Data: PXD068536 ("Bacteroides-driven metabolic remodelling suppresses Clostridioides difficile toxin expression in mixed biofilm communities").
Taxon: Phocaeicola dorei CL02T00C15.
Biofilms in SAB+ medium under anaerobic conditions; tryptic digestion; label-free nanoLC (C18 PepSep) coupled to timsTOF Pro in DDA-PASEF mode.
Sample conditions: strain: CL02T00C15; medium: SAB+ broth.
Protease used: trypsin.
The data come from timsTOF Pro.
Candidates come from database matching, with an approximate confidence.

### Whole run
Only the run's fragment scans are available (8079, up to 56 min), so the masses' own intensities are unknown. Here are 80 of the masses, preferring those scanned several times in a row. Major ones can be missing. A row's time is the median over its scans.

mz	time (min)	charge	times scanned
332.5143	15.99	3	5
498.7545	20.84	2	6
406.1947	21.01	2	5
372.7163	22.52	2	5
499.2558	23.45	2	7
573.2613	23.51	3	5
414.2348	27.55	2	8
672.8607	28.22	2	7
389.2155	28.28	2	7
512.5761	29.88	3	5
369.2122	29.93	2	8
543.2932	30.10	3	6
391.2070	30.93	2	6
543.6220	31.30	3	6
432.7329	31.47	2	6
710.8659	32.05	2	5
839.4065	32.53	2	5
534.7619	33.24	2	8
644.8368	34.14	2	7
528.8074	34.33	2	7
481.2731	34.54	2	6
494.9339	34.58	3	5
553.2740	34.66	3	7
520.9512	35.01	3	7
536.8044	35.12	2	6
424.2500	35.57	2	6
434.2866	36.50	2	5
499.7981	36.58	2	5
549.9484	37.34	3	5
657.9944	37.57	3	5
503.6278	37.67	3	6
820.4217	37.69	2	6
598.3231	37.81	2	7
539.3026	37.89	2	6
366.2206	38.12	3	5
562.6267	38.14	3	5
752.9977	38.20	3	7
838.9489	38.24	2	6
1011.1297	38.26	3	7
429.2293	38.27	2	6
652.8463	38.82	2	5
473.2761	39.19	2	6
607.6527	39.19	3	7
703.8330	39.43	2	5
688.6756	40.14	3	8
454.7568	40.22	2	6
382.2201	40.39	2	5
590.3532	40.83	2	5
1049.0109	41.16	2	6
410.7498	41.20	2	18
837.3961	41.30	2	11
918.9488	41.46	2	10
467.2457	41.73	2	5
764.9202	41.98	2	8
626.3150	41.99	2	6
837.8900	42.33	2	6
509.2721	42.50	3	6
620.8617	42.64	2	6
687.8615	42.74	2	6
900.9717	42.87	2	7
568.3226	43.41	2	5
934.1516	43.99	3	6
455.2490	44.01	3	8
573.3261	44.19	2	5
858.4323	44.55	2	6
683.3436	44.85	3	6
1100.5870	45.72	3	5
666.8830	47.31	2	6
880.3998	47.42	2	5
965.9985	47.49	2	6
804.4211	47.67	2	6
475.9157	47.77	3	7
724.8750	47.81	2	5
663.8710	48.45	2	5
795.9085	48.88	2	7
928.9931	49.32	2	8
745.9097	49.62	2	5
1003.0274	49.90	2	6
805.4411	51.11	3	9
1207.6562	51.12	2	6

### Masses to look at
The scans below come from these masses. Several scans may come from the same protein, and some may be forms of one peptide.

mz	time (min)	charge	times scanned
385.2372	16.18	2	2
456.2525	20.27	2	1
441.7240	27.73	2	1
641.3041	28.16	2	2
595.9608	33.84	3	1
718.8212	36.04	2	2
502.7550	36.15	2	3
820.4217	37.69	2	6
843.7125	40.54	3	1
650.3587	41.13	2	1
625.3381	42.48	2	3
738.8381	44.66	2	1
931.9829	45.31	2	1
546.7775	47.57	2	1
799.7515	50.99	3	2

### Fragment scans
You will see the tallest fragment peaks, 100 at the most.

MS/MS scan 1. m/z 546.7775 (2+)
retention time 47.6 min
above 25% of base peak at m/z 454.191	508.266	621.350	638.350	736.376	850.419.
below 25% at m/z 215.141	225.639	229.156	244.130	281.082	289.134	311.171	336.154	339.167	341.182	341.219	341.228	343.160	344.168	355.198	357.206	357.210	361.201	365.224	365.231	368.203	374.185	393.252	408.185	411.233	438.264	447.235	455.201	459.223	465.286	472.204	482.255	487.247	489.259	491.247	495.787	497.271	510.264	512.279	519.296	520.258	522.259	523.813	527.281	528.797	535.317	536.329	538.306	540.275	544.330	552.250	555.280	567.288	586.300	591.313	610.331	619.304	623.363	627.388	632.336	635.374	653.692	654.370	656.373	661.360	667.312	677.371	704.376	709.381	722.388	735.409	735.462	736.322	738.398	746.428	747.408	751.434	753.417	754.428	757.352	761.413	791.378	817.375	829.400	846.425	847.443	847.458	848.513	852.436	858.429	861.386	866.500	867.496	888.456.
ID: EINDLFWR, probability 99%
From: CinA family protein (E1J06_10535, A0AAX2R3Y8)
Peak labels:
| m/z | ion |
|---|---|
| 215.141 | a2 |
| 339.167 | b3-H2O |
| 343.160 | internal IND |
| 344.168 | y2-NH3 |
| 361.201 | y2 |
| 447.235 | internal LFW |
| 454.191 | b4-H2O |
| 472.204 | b4 |
| 482.255 | y7^2 |
| 508.266 | y3 |
| 621.350 | y4 |
| 736.376 | y5 |
| 850.419 | y6 |

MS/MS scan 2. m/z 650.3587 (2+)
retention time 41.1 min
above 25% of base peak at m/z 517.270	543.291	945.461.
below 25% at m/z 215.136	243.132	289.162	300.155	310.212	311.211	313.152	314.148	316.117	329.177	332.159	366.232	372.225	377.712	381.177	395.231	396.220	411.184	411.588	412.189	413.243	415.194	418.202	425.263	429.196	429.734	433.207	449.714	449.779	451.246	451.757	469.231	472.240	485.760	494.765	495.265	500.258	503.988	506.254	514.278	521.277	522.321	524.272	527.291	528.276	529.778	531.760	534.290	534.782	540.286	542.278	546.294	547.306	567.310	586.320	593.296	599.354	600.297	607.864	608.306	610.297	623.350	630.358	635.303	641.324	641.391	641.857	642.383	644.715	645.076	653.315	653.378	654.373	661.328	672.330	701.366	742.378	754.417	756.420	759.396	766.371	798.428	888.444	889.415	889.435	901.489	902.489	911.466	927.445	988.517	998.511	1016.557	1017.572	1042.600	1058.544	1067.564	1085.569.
ID: TIPSFTIDHIR, probability 99%
From: S-ribosylhomocysteine lyase (luxS, A0A412ZCC2)
Peak labels:
| m/z | ion |
|---|---|
| 215.136 | b2 |
| 314.148 | internal PSF-H2O |
| 332.159 | internal PSF |
| 377.712 | y6^2 |
| 425.263 | y3 |
| 433.207 | internal PSFT |
| 451.246 | y7^2 |
| 485.760 | y8-H2O^2 |
| 494.765 | y8^2 |
| 528.276 | b5-H2O |
| 534.290 | y9-H2O^2 |
| 534.782 | y9-NH3^2 |
| 540.286 | y4 |
| 543.291 | y9^2 |
| 546.294 | b5 |
| 653.378 | y5 |
| 754.417 | y6 |
| 901.489 | y7 |
| 988.517 | y8 |
| 1067.564 | y9-H2O |
| 1085.569 | y9 |

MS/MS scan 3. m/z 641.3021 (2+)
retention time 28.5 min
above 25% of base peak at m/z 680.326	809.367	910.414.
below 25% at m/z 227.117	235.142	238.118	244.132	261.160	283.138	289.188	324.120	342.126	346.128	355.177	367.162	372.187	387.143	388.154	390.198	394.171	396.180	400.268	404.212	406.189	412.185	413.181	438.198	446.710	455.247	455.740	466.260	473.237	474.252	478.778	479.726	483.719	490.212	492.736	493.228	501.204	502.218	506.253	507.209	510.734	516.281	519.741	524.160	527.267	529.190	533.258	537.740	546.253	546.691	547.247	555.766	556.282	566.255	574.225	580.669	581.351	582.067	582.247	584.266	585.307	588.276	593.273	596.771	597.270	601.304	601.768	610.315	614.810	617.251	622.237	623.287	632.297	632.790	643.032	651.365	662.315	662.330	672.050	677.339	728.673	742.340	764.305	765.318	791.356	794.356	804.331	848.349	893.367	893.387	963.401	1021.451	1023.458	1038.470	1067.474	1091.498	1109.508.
ID: ATAQTEFEDAAK, probability 99%
From: SusD/RagB family nutrient-binding outer membrane lipoprotein (CE91St7_06680, A0A076IXJ2)
Peak labels:
| m/z | ion |
|---|---|
| 244.132 | b3 |
| 289.188 | y3 |
| 372.187 | b4 |
| 396.180 | y7-H2O^2 |
| 404.212 | y4 |
| 446.710 | y8-H2O^2 |
| 473.237 | b5 |
| 507.209 | internal TEFE |
| 510.734 | y9-H2O^2 |
| 519.741 | y9^2 |
| 533.258 | y5 |
| 546.253 | y10-H2O^2 |
| 584.266 | b6-H2O |
| 596.771 | y11-H2O^2 |
| 597.270 | y11-NH3^2 |
| 632.297 | prec-H2O^2 |
| 632.790 | prec-NH3^2 |
| 662.315 | y6-H2O |
| 680.326 | y6 |
| 791.356 | y7-H2O |
| 809.367 | y7 |
| 893.387 | y8-NH3 |
| 910.414 | y8 |
| 1021.451 | y9-NH3 |
| 1038.470 | y9 |
| 1091.498 | y10-H2O |
| 1109.508 | y10 |

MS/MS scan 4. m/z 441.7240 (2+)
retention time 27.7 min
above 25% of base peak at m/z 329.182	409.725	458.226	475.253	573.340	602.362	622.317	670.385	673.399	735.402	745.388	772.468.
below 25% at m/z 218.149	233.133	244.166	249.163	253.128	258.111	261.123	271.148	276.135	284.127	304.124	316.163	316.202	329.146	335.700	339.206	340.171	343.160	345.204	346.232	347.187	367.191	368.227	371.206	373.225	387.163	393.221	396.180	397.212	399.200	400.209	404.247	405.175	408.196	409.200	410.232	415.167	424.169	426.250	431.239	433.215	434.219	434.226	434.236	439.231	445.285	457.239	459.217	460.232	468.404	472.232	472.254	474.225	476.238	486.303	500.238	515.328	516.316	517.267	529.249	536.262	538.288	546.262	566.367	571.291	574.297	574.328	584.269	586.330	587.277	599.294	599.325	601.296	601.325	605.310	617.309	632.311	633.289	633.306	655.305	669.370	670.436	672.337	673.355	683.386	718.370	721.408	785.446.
ID: M(+15.99)LFQEAK, probability 99%
From: DUF4251 domain-containing protein (FSA04_00540, A0A5C6LI84)
Peak labels:
| m/z | ion |
|---|---|
| 218.149 | y2 |
| 233.133 | a2 |
| 261.123 | b2 |
| 329.146 | internal QEA |
| 329.182 | y3-H2O |
| 347.187 | y3 |
| 387.163 | internal FQE-H2O |
| 405.175 | internal FQE |
| 408.196 | b3 |
| 409.725 | prec-CH4SO^2 |
| 433.215 | prec-NH3^2 |
| 457.239 | y4-H2O |
| 458.226 | y4-NH3 |
| 472.254 | b4-CH4SO |
| 475.253 | y4 |
| 536.262 | b4 |
| 601.296 | b5-CH4SO |
| 622.317 | y5 |
| 672.337 | b6-CH4SO |
| 718.370 | y6-NH3 |
| 735.402 | y6 |

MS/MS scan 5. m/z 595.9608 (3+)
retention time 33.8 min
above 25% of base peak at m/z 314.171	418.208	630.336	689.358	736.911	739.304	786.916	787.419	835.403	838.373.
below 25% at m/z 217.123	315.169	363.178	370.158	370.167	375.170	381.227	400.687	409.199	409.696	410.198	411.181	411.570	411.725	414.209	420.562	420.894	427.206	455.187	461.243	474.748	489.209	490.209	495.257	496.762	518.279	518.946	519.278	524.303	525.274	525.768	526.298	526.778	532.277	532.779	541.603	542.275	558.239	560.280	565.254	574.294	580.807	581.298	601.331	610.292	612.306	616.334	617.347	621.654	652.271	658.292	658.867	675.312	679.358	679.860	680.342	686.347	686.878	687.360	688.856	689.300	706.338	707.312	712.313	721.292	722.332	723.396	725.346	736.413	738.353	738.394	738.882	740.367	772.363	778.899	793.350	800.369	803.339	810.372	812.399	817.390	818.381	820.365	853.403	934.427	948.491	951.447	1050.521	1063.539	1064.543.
ID: YPNYNSVIPQDNPHK, probability 98%
From: Beta sliding clamp (CE91St7_32870, A0AA37KHK1)
Peak labels:
| m/z | ion |
|---|---|
| 375.170 | b3 |
| 381.227 | y3 |
| 409.199 | y7-H2O^2 |
| 409.696 | y7-NH3^2 |
| 418.208 | y7^2 |
| 455.187 | internal PQDN |
| 474.748 | y8^2 |
| 489.209 | internal PNYN |
| 541.603 | y14^3 |
| 610.292 | y5 |
| 652.271 | b5 |
| 675.312 | internal PNYNSV |
| 689.300 | internal PQDNPH |
| 706.338 | y12^2 |
| 721.292 | b6-H2O |
| 738.353 | y6 |
| 739.304 | b6 |
| 810.372 | a7 |
| 817.390 | y7-H2O |
| 818.381 | y7-NH3 |
| 820.365 | b14^2 |
| 835.403 | y7 |
| 838.373 | b7 |
| 934.427 | b8-NH3 |
| 948.491 | y8 |
| 951.447 | b8 |

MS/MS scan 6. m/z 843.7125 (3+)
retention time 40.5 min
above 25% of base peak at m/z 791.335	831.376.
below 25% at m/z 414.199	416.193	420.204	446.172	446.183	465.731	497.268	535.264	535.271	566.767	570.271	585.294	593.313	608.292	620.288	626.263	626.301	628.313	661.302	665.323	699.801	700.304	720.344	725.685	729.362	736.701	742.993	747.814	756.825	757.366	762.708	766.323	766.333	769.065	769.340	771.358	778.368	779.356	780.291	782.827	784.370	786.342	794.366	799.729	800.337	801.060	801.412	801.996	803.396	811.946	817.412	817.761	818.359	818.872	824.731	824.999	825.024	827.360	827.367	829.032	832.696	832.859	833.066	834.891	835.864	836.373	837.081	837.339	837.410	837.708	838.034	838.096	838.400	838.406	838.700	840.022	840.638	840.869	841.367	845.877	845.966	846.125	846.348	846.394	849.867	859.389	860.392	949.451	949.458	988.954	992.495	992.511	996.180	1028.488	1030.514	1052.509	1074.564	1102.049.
ID: ATAYHNLSDYDFNSVPNAENMR, probability 90%
From: 6,7-dimethyl-8-ribityllumazine synthase (ribH, A0A5C6LJ15)
Peak labels:
| m/z | ion |
|---|---|
| 416.193 | y7^2 |
| 420.204 | y3 |
| 446.172 | internal AENM |
| 465.731 | y8^2 |
| 620.288 | y5 |
| 626.263 | b11^2 |
| 699.801 | b12^2 |
| 700.304 | b12^2 isotope |
| 747.814 | b13-H2O^2 |
| 756.825 | b13^2 |
| 786.342 | y20^3 |
| 791.335 | b14-H2O^2 |
| 800.337 | b14^2 |
| 827.360 | y14-H2O^2 |
| 831.376 | y7 |
| 836.373 | y14^2 |
| 837.708 | prec-H2O^3 |
| 838.034 | prec-NH3^3 |
| 840.869 | b15-H2O^2 |
| 841.367 | b15-NH3^2 |
| 849.867 | b15^2 |

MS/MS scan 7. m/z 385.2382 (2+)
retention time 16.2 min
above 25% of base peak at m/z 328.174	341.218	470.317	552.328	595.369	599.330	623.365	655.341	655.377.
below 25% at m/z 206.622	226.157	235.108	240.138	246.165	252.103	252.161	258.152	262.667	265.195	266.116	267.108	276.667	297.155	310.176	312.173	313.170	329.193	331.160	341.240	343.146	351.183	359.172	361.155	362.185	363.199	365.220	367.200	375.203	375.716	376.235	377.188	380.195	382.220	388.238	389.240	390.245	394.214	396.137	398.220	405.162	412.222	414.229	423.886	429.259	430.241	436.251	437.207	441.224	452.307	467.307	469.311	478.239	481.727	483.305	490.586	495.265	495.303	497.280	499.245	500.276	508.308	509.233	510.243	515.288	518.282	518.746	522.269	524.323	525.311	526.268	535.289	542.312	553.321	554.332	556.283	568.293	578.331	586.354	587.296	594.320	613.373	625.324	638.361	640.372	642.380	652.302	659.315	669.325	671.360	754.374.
ID: RPQIGAK, probability 90%
From: Aspartate--tRNA ligase (aspS, A0A076ITE8)
Peak labels:
| m/z | ion |
|---|---|
| 276.667 | b5^2 |
| 376.235 | prec-H2O^2 |
| 382.220 | b3 |
| 467.307 | a4 |
| 495.303 | b4 |
| 552.328 | b5 |
| 595.369 | a6 |
| 613.373 | y6 |
| 623.365 | b6 |

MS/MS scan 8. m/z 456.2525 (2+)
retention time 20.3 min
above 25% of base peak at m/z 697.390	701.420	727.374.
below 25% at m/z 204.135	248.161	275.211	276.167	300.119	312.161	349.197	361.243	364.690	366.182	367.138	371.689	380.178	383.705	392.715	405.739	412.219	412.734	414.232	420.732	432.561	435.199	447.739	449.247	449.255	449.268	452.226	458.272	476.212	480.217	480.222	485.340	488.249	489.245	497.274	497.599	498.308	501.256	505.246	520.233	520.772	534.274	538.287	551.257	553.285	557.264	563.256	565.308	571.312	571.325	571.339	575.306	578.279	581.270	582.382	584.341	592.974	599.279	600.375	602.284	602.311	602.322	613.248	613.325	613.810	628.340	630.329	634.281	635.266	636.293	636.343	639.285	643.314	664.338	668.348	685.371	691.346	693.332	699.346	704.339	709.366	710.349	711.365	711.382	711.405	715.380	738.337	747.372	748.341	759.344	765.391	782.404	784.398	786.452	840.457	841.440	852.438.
ID: ALNDHLTK, probability 99%
From: SusD/RagB family nutrient-binding outer membrane lipoprotein (CE91St7_06680, A0A076IXJ2)
Peak labels:
| m/z | ion |
|---|---|
| 248.161 | y2 |
| 361.243 | y3 |
| 367.138 | internal NDH |
| 412.219 | y7-NH3^2 |
| 420.732 | y7^2 |
| 447.739 | prec-NH3^2 |
| 480.217 | internal LNDH |
| 498.308 | y4 |
| 551.257 | b5 |
| 613.325 | y5 |
| 636.343 | a6 |
| 664.338 | b6 |
| 709.366 | y6-H2O |
| 710.349 | y6-NH3 |
| 727.374 | y6 |
| 747.372 | b7-H2O |
| 765.391 | b7 |
| 840.457 | y7 |

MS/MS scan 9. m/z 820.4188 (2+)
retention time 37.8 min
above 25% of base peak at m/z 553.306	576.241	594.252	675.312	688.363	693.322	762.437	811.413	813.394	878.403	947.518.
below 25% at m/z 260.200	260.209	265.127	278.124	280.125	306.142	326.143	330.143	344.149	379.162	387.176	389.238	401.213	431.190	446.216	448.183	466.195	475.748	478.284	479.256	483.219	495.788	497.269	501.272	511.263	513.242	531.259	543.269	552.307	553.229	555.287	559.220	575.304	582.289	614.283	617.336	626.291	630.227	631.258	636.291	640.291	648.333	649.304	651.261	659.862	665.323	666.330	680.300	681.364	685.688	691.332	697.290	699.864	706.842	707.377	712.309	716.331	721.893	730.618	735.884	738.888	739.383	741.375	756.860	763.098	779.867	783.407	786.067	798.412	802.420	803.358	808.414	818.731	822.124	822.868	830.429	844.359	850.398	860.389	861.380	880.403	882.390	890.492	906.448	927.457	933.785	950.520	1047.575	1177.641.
ID: unidentified

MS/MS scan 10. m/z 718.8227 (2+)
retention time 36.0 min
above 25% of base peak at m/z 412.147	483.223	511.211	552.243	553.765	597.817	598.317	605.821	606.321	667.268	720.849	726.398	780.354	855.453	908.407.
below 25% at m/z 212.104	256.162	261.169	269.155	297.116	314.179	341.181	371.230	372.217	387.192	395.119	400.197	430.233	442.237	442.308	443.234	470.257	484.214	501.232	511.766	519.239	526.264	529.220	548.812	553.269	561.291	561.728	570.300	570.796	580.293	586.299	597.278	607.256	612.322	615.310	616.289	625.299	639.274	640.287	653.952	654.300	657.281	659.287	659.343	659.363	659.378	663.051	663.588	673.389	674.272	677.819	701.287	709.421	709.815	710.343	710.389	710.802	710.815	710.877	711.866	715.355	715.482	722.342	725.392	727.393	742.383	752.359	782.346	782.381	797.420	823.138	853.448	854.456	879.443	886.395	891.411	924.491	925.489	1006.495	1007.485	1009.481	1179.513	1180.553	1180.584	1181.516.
ID: EQGDVQIDFDDR, probability 99%
From: Beta sliding clamp (CE91St7_32870, A0AA37KHK1)
Peak labels:
| m/z | ion |
|---|---|
| 297.116 | b3-H2O |
| 412.147 | b4-H2O |
| 501.232 | a5 |
| 511.211 | b5-H2O |
| 529.220 | b5 |
| 552.243 | y4 |
| 639.274 | b6-H2O |
| 654.300 | y11^2 |
| 657.281 | b6 |
| 667.268 | y5 |
| 709.815 | prec-H2O^2 |
| 752.359 | b7-H2O |
| 780.354 | y6 |
| 908.407 | y7 |
| 1007.485 | y8 |
| 1179.513 | y10 |

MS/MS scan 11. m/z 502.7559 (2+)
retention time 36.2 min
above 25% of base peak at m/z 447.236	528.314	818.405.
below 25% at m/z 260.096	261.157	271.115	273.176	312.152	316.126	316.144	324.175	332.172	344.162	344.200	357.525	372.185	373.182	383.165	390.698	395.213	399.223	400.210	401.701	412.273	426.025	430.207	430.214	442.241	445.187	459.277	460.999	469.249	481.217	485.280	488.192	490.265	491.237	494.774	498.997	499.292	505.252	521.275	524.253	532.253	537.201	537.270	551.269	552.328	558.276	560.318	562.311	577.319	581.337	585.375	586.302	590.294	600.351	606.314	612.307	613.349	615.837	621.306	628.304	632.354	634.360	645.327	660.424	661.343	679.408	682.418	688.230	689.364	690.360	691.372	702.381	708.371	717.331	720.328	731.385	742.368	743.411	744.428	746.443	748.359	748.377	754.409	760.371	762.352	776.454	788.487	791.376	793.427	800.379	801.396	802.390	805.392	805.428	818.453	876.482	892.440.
ID: SVEELWNK, probability 99%
From: Biotin/lipoyl-binding protein (FSA04_10200, A0A5C6L4T8)
Peak labels:
| m/z | ion |
|---|---|
| 261.157 | y2 |
| 316.144 | b3 |
| 430.207 | y3-NH3 |
| 445.187 | b4 |
| 447.236 | y3 |
| 558.276 | b5 |
| 560.318 | y4 |
| 689.364 | y5 |
| 800.379 | y6-H2O |
| 818.405 | y6 |

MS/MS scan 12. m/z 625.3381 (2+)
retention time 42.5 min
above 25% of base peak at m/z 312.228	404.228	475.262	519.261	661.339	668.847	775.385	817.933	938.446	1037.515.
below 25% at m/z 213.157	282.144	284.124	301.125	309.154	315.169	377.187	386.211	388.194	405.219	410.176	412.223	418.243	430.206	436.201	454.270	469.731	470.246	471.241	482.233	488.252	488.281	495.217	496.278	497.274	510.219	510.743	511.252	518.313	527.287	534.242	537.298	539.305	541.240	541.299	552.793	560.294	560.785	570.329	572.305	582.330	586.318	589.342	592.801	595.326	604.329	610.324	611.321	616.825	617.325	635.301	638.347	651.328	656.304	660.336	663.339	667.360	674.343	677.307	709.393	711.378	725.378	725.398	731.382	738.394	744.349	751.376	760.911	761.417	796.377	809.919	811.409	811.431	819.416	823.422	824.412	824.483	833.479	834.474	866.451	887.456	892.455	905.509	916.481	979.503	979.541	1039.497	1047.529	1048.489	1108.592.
ID: IVVYNWASAAR, probability 99%
From: SusD/RagB family nutrient-binding outer membrane lipoprotein (CE91St7_06680, A0A076IXJ2)
Peak labels:
| m/z | ion |
|---|---|
| 213.157 | b2 |
| 312.228 | b3 |
| 386.211 | y4-H2O |
| 388.194 | y7^2 |
| 404.228 | y4 |
| 469.731 | y8^2 |
| 475.262 | y5 |
| 510.743 | y9-NH3^2 |
| 519.261 | y9^2 |
| 572.305 | b5-NH3 |
| 589.342 | b5 |
| 616.825 | prec-NH3^2 |
| 617.325 | prec-NH3^2 isotope |
| 661.339 | y6 |
| 775.385 | y7 |
| 938.446 | y8 |
| 1037.515 | y9 |

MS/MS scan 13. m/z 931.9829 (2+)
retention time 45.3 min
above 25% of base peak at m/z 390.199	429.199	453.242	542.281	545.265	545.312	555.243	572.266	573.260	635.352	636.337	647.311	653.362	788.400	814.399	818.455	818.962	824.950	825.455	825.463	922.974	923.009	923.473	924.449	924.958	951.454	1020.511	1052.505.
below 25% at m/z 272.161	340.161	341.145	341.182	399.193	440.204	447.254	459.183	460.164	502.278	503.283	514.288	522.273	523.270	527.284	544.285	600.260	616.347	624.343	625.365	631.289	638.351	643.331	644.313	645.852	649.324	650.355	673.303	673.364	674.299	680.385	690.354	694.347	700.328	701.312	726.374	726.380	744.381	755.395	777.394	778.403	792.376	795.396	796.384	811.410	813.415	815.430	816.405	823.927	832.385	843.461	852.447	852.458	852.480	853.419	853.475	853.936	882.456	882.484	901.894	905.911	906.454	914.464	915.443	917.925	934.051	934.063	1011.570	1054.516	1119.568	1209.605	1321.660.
ID: GELEITTVNQQFLQDK, probability 99%
From: Glucose-1-phosphate thymidylyltransferase (rfbA, A0A5C6KRR6)
Peak labels:
| m/z | ion |
|---|---|
| 272.161 | a3 |
| 390.199 | y3 |
| 429.199 | b4 |
| 503.283 | y4 |
| 514.288 | a5 |
| 542.281 | b5 |
| 643.331 | b6 |
| 650.355 | y5 |
| 726.374 | b7-H2O |
| 744.381 | b7 |
| 778.403 | y6 |
| 843.461 | b8 |
| 906.454 | y7 |
| 922.974 | prec-H2O^2 |
| 923.473 | prec-NH3^2 |
| 1020.511 | y8 |
| 1119.568 | y9 |
| 1321.660 | y11 |

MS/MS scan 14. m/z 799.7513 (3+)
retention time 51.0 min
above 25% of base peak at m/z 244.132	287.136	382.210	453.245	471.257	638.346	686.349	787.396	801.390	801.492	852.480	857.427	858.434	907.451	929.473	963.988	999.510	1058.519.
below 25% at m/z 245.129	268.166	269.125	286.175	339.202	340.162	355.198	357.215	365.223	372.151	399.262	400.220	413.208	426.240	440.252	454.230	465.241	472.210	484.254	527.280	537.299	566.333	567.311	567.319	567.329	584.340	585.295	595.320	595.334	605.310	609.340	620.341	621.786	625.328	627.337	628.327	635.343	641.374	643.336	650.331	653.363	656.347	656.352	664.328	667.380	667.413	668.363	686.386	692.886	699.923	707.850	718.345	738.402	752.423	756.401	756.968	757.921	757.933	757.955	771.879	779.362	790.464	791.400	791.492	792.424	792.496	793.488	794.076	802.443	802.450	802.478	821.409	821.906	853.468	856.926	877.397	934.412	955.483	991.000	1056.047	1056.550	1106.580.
ID: NATLAITAVENQLEAATTTAHEK, probability 99%
From: SusD/RagB family nutrient-binding outer membrane lipoprotein (CE91St7_06680, A0A076IXJ2)
Peak labels:
| m/z | ion |
|---|---|
| 244.132 | internal AAT |
| 268.166 | internal ATL-H2O |
| 269.125 | b3-H2O |
| 286.175 | internal ATL |
| 287.136 | b3 |
| 357.215 | internal ATLA |
| 372.151 | internal ENQ |
| 382.210 | b4-H2O |
| 399.262 | internal TLAI |
| 400.220 | b4 |
| 453.245 | b5-H2O |
| 454.230 | b5-NH3 |
| 465.241 | y9^2 |
| 471.257 | b5 |
| 484.254 | y4 |
| 566.333 | b6-H2O |
| 567.311 | b6-NH3 |
| 584.340 | b6 |
| 585.295 | y5 |
| 650.331 | y12^2 |
| 667.380 | b7-H2O |
| 668.363 | b7-NH3 |
| 686.349 | y6 |
| 771.879 | y14^2 |
| 787.396 | y7 |
| 794.076 | prec-NH3^3 |
| 821.409 | y15^2 |
| 821.906 | y15^2 isotope |
| 856.926 | y16^2 |
| 857.427 | y16^2 isotope |
| 858.434 | y8 |
| 907.451 | y17^2 |
| 929.473 | y9 |
| 955.483 | y18-NH3^2 |
| 963.988 | y18^2 |
| 991.000 | y19-NH3^2 |
| 999.510 | y19^2 |
| 1056.047 | y20^2 |
| 1056.550 | y20^2 isotope |
| 1058.519 | y10 |
| 1106.580 | y21^2 |

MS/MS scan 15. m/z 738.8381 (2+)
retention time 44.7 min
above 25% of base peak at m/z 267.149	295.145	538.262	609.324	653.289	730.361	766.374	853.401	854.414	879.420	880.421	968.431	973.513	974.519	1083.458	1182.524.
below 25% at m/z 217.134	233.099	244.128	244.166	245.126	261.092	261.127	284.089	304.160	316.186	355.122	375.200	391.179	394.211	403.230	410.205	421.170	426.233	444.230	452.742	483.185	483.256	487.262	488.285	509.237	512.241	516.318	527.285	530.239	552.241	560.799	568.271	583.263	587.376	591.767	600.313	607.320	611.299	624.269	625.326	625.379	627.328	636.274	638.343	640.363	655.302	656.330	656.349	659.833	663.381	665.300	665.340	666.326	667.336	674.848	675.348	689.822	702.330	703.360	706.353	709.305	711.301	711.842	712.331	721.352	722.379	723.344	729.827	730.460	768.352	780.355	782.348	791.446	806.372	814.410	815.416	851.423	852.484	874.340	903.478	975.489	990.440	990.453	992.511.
ID: FFVDDSLDYAER, probability 99%
From: Ribosome-binding factor A (rbfA, A0A076IZE7)
Peak labels:
| m/z | ion |
|---|---|
| 267.149 | a2 |
| 295.145 | b2 |
| 304.160 | y2 |
| 375.200 | y3 |
| 394.211 | b3 |
| 509.237 | b4 |
| 538.262 | y4 |
| 591.767 | y10^2 |
| 624.269 | b5 |
| 653.289 | y5 |
| 665.300 | y11^2 |
| 711.301 | b6 |
| 729.827 | prec-H2O^2 |
| 766.374 | y6 |
| 806.372 | b7-H2O |
| 853.401 | y7 |
| 968.431 | y8 |
| 1083.458 | y9 |
| 1182.524 | y10 |

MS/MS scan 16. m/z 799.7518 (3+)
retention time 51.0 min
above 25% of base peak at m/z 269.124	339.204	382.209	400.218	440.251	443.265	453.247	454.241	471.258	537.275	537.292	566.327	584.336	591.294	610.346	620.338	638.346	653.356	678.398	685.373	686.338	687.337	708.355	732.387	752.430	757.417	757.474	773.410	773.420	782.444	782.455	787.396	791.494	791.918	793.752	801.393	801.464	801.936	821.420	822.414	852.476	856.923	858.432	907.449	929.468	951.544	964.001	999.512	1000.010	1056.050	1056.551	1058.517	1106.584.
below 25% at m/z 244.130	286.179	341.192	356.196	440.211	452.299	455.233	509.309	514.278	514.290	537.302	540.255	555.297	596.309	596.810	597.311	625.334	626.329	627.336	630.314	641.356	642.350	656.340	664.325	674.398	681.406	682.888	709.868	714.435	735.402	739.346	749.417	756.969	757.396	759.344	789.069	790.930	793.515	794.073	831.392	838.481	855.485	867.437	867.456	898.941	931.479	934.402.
The same precursor as scan 14 and at about the same time. Shared peaks include that scan's y10, y15^2, y16^2, y17^2, y18^2, y19^2, y20^2 and y21^2.
ID: NATLAITAVENQLEAATTTAHEK, probability 99%
From: SusD/RagB family nutrient-binding outer membrane lipoprotein (CE91St7_06680, A0A076IXJ2)
Peak labels:
| m/z | ion |
|---|---|
| 244.130 | internal AAT |
| 269.124 | b3-H2O |
| 382.209 | b4-H2O |
| 400.218 | b4 |
| 453.247 | b5-H2O |
| 471.258 | b5 |
| 566.327 | b6-H2O |
| 584.336 | b6 |
| 686.338 | y6 |
| 787.396 | y7 |
| 793.752 | prec-H2O^3 |
| 794.073 | prec-NH3^3 |
| 821.420 | y15^2 |
| 838.481 | b9-NH3 |
| 855.485 | b9 |
| 856.923 | y16^2 |
| 858.432 | y8 |
| 898.941 | y17-NH3^2 |
| 907.449 | y17^2 |
| 929.468 | y9 |
| 964.001 | y18^2 |
| 999.512 | y19^2 |
| 1000.010 | y19^2 isotope |
| 1056.050 | y20^2 |
| 1056.551 | y20^2 isotope |
| 1058.517 | y10 |
| 1106.584 | y21^2 |

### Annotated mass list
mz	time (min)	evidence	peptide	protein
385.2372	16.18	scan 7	RPQIGAK	aspS
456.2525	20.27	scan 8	ALNDHLTK	SusD/RagB family nutrient-binding outer membrane lipoprotein (A0A076IXJ2)
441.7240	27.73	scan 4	M(+15.99)LFQEAK	DUF4251 domain-containing protein (A0A5C6LI84)
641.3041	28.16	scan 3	ATAQTEFEDAAK	SusD/RagB family nutrient-binding outer membrane lipoprotein (A0A076IXJ2)
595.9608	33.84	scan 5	YPNYNSVIPQDNPHK	Beta sliding clamp (A0AA37KHK1)
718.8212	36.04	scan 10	EQGDVQIDFDDR	Beta sliding clamp (A0AA37KHK1)
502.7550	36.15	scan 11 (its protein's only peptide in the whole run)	SVEELWNK	Biotin/lipoyl-binding protein (A0A5C6L4T8) (rests on one peptide)
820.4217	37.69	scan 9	unknown	-
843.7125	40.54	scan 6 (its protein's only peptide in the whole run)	ATAYHNLSDYDFNSVPNAENMR	ribH (rests on one peptide)
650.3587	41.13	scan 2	TIPSFTIDHIR	luxS
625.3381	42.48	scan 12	IVVYNWASAAR	SusD/RagB family nutrient-binding outer membrane lipoprotein (A0A076IXJ2)
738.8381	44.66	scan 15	FFVDDSLDYAER	rbfA
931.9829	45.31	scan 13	GELEITTVNQQFLQDK	rfbA
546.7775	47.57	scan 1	EINDLFWR	CinA family protein (A0AAX2R3Y8)
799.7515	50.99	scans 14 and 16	NATLAITAVENQLEAATTTAHEK	SusD/RagB family nutrient-binding outer membrane lipoprotein (A0A076IXJ2)

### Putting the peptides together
- Scans 3, 8, 12, 14 and 16: 4 peptides of SusD/RagB family nutrient-binding outer membrane lipoprotein (CE91St7_06680, A0A076IXJ2). These scans cover residues 61-71, 103-125, 233-244 and 548-555 of its 656 residues.
- Scans 5 and 10: 2 peptides of Beta sliding clamp (CE91St7_32870, A0AA37KHK1). These scans cover residues 178-189 and 209-223 of its 340 residues.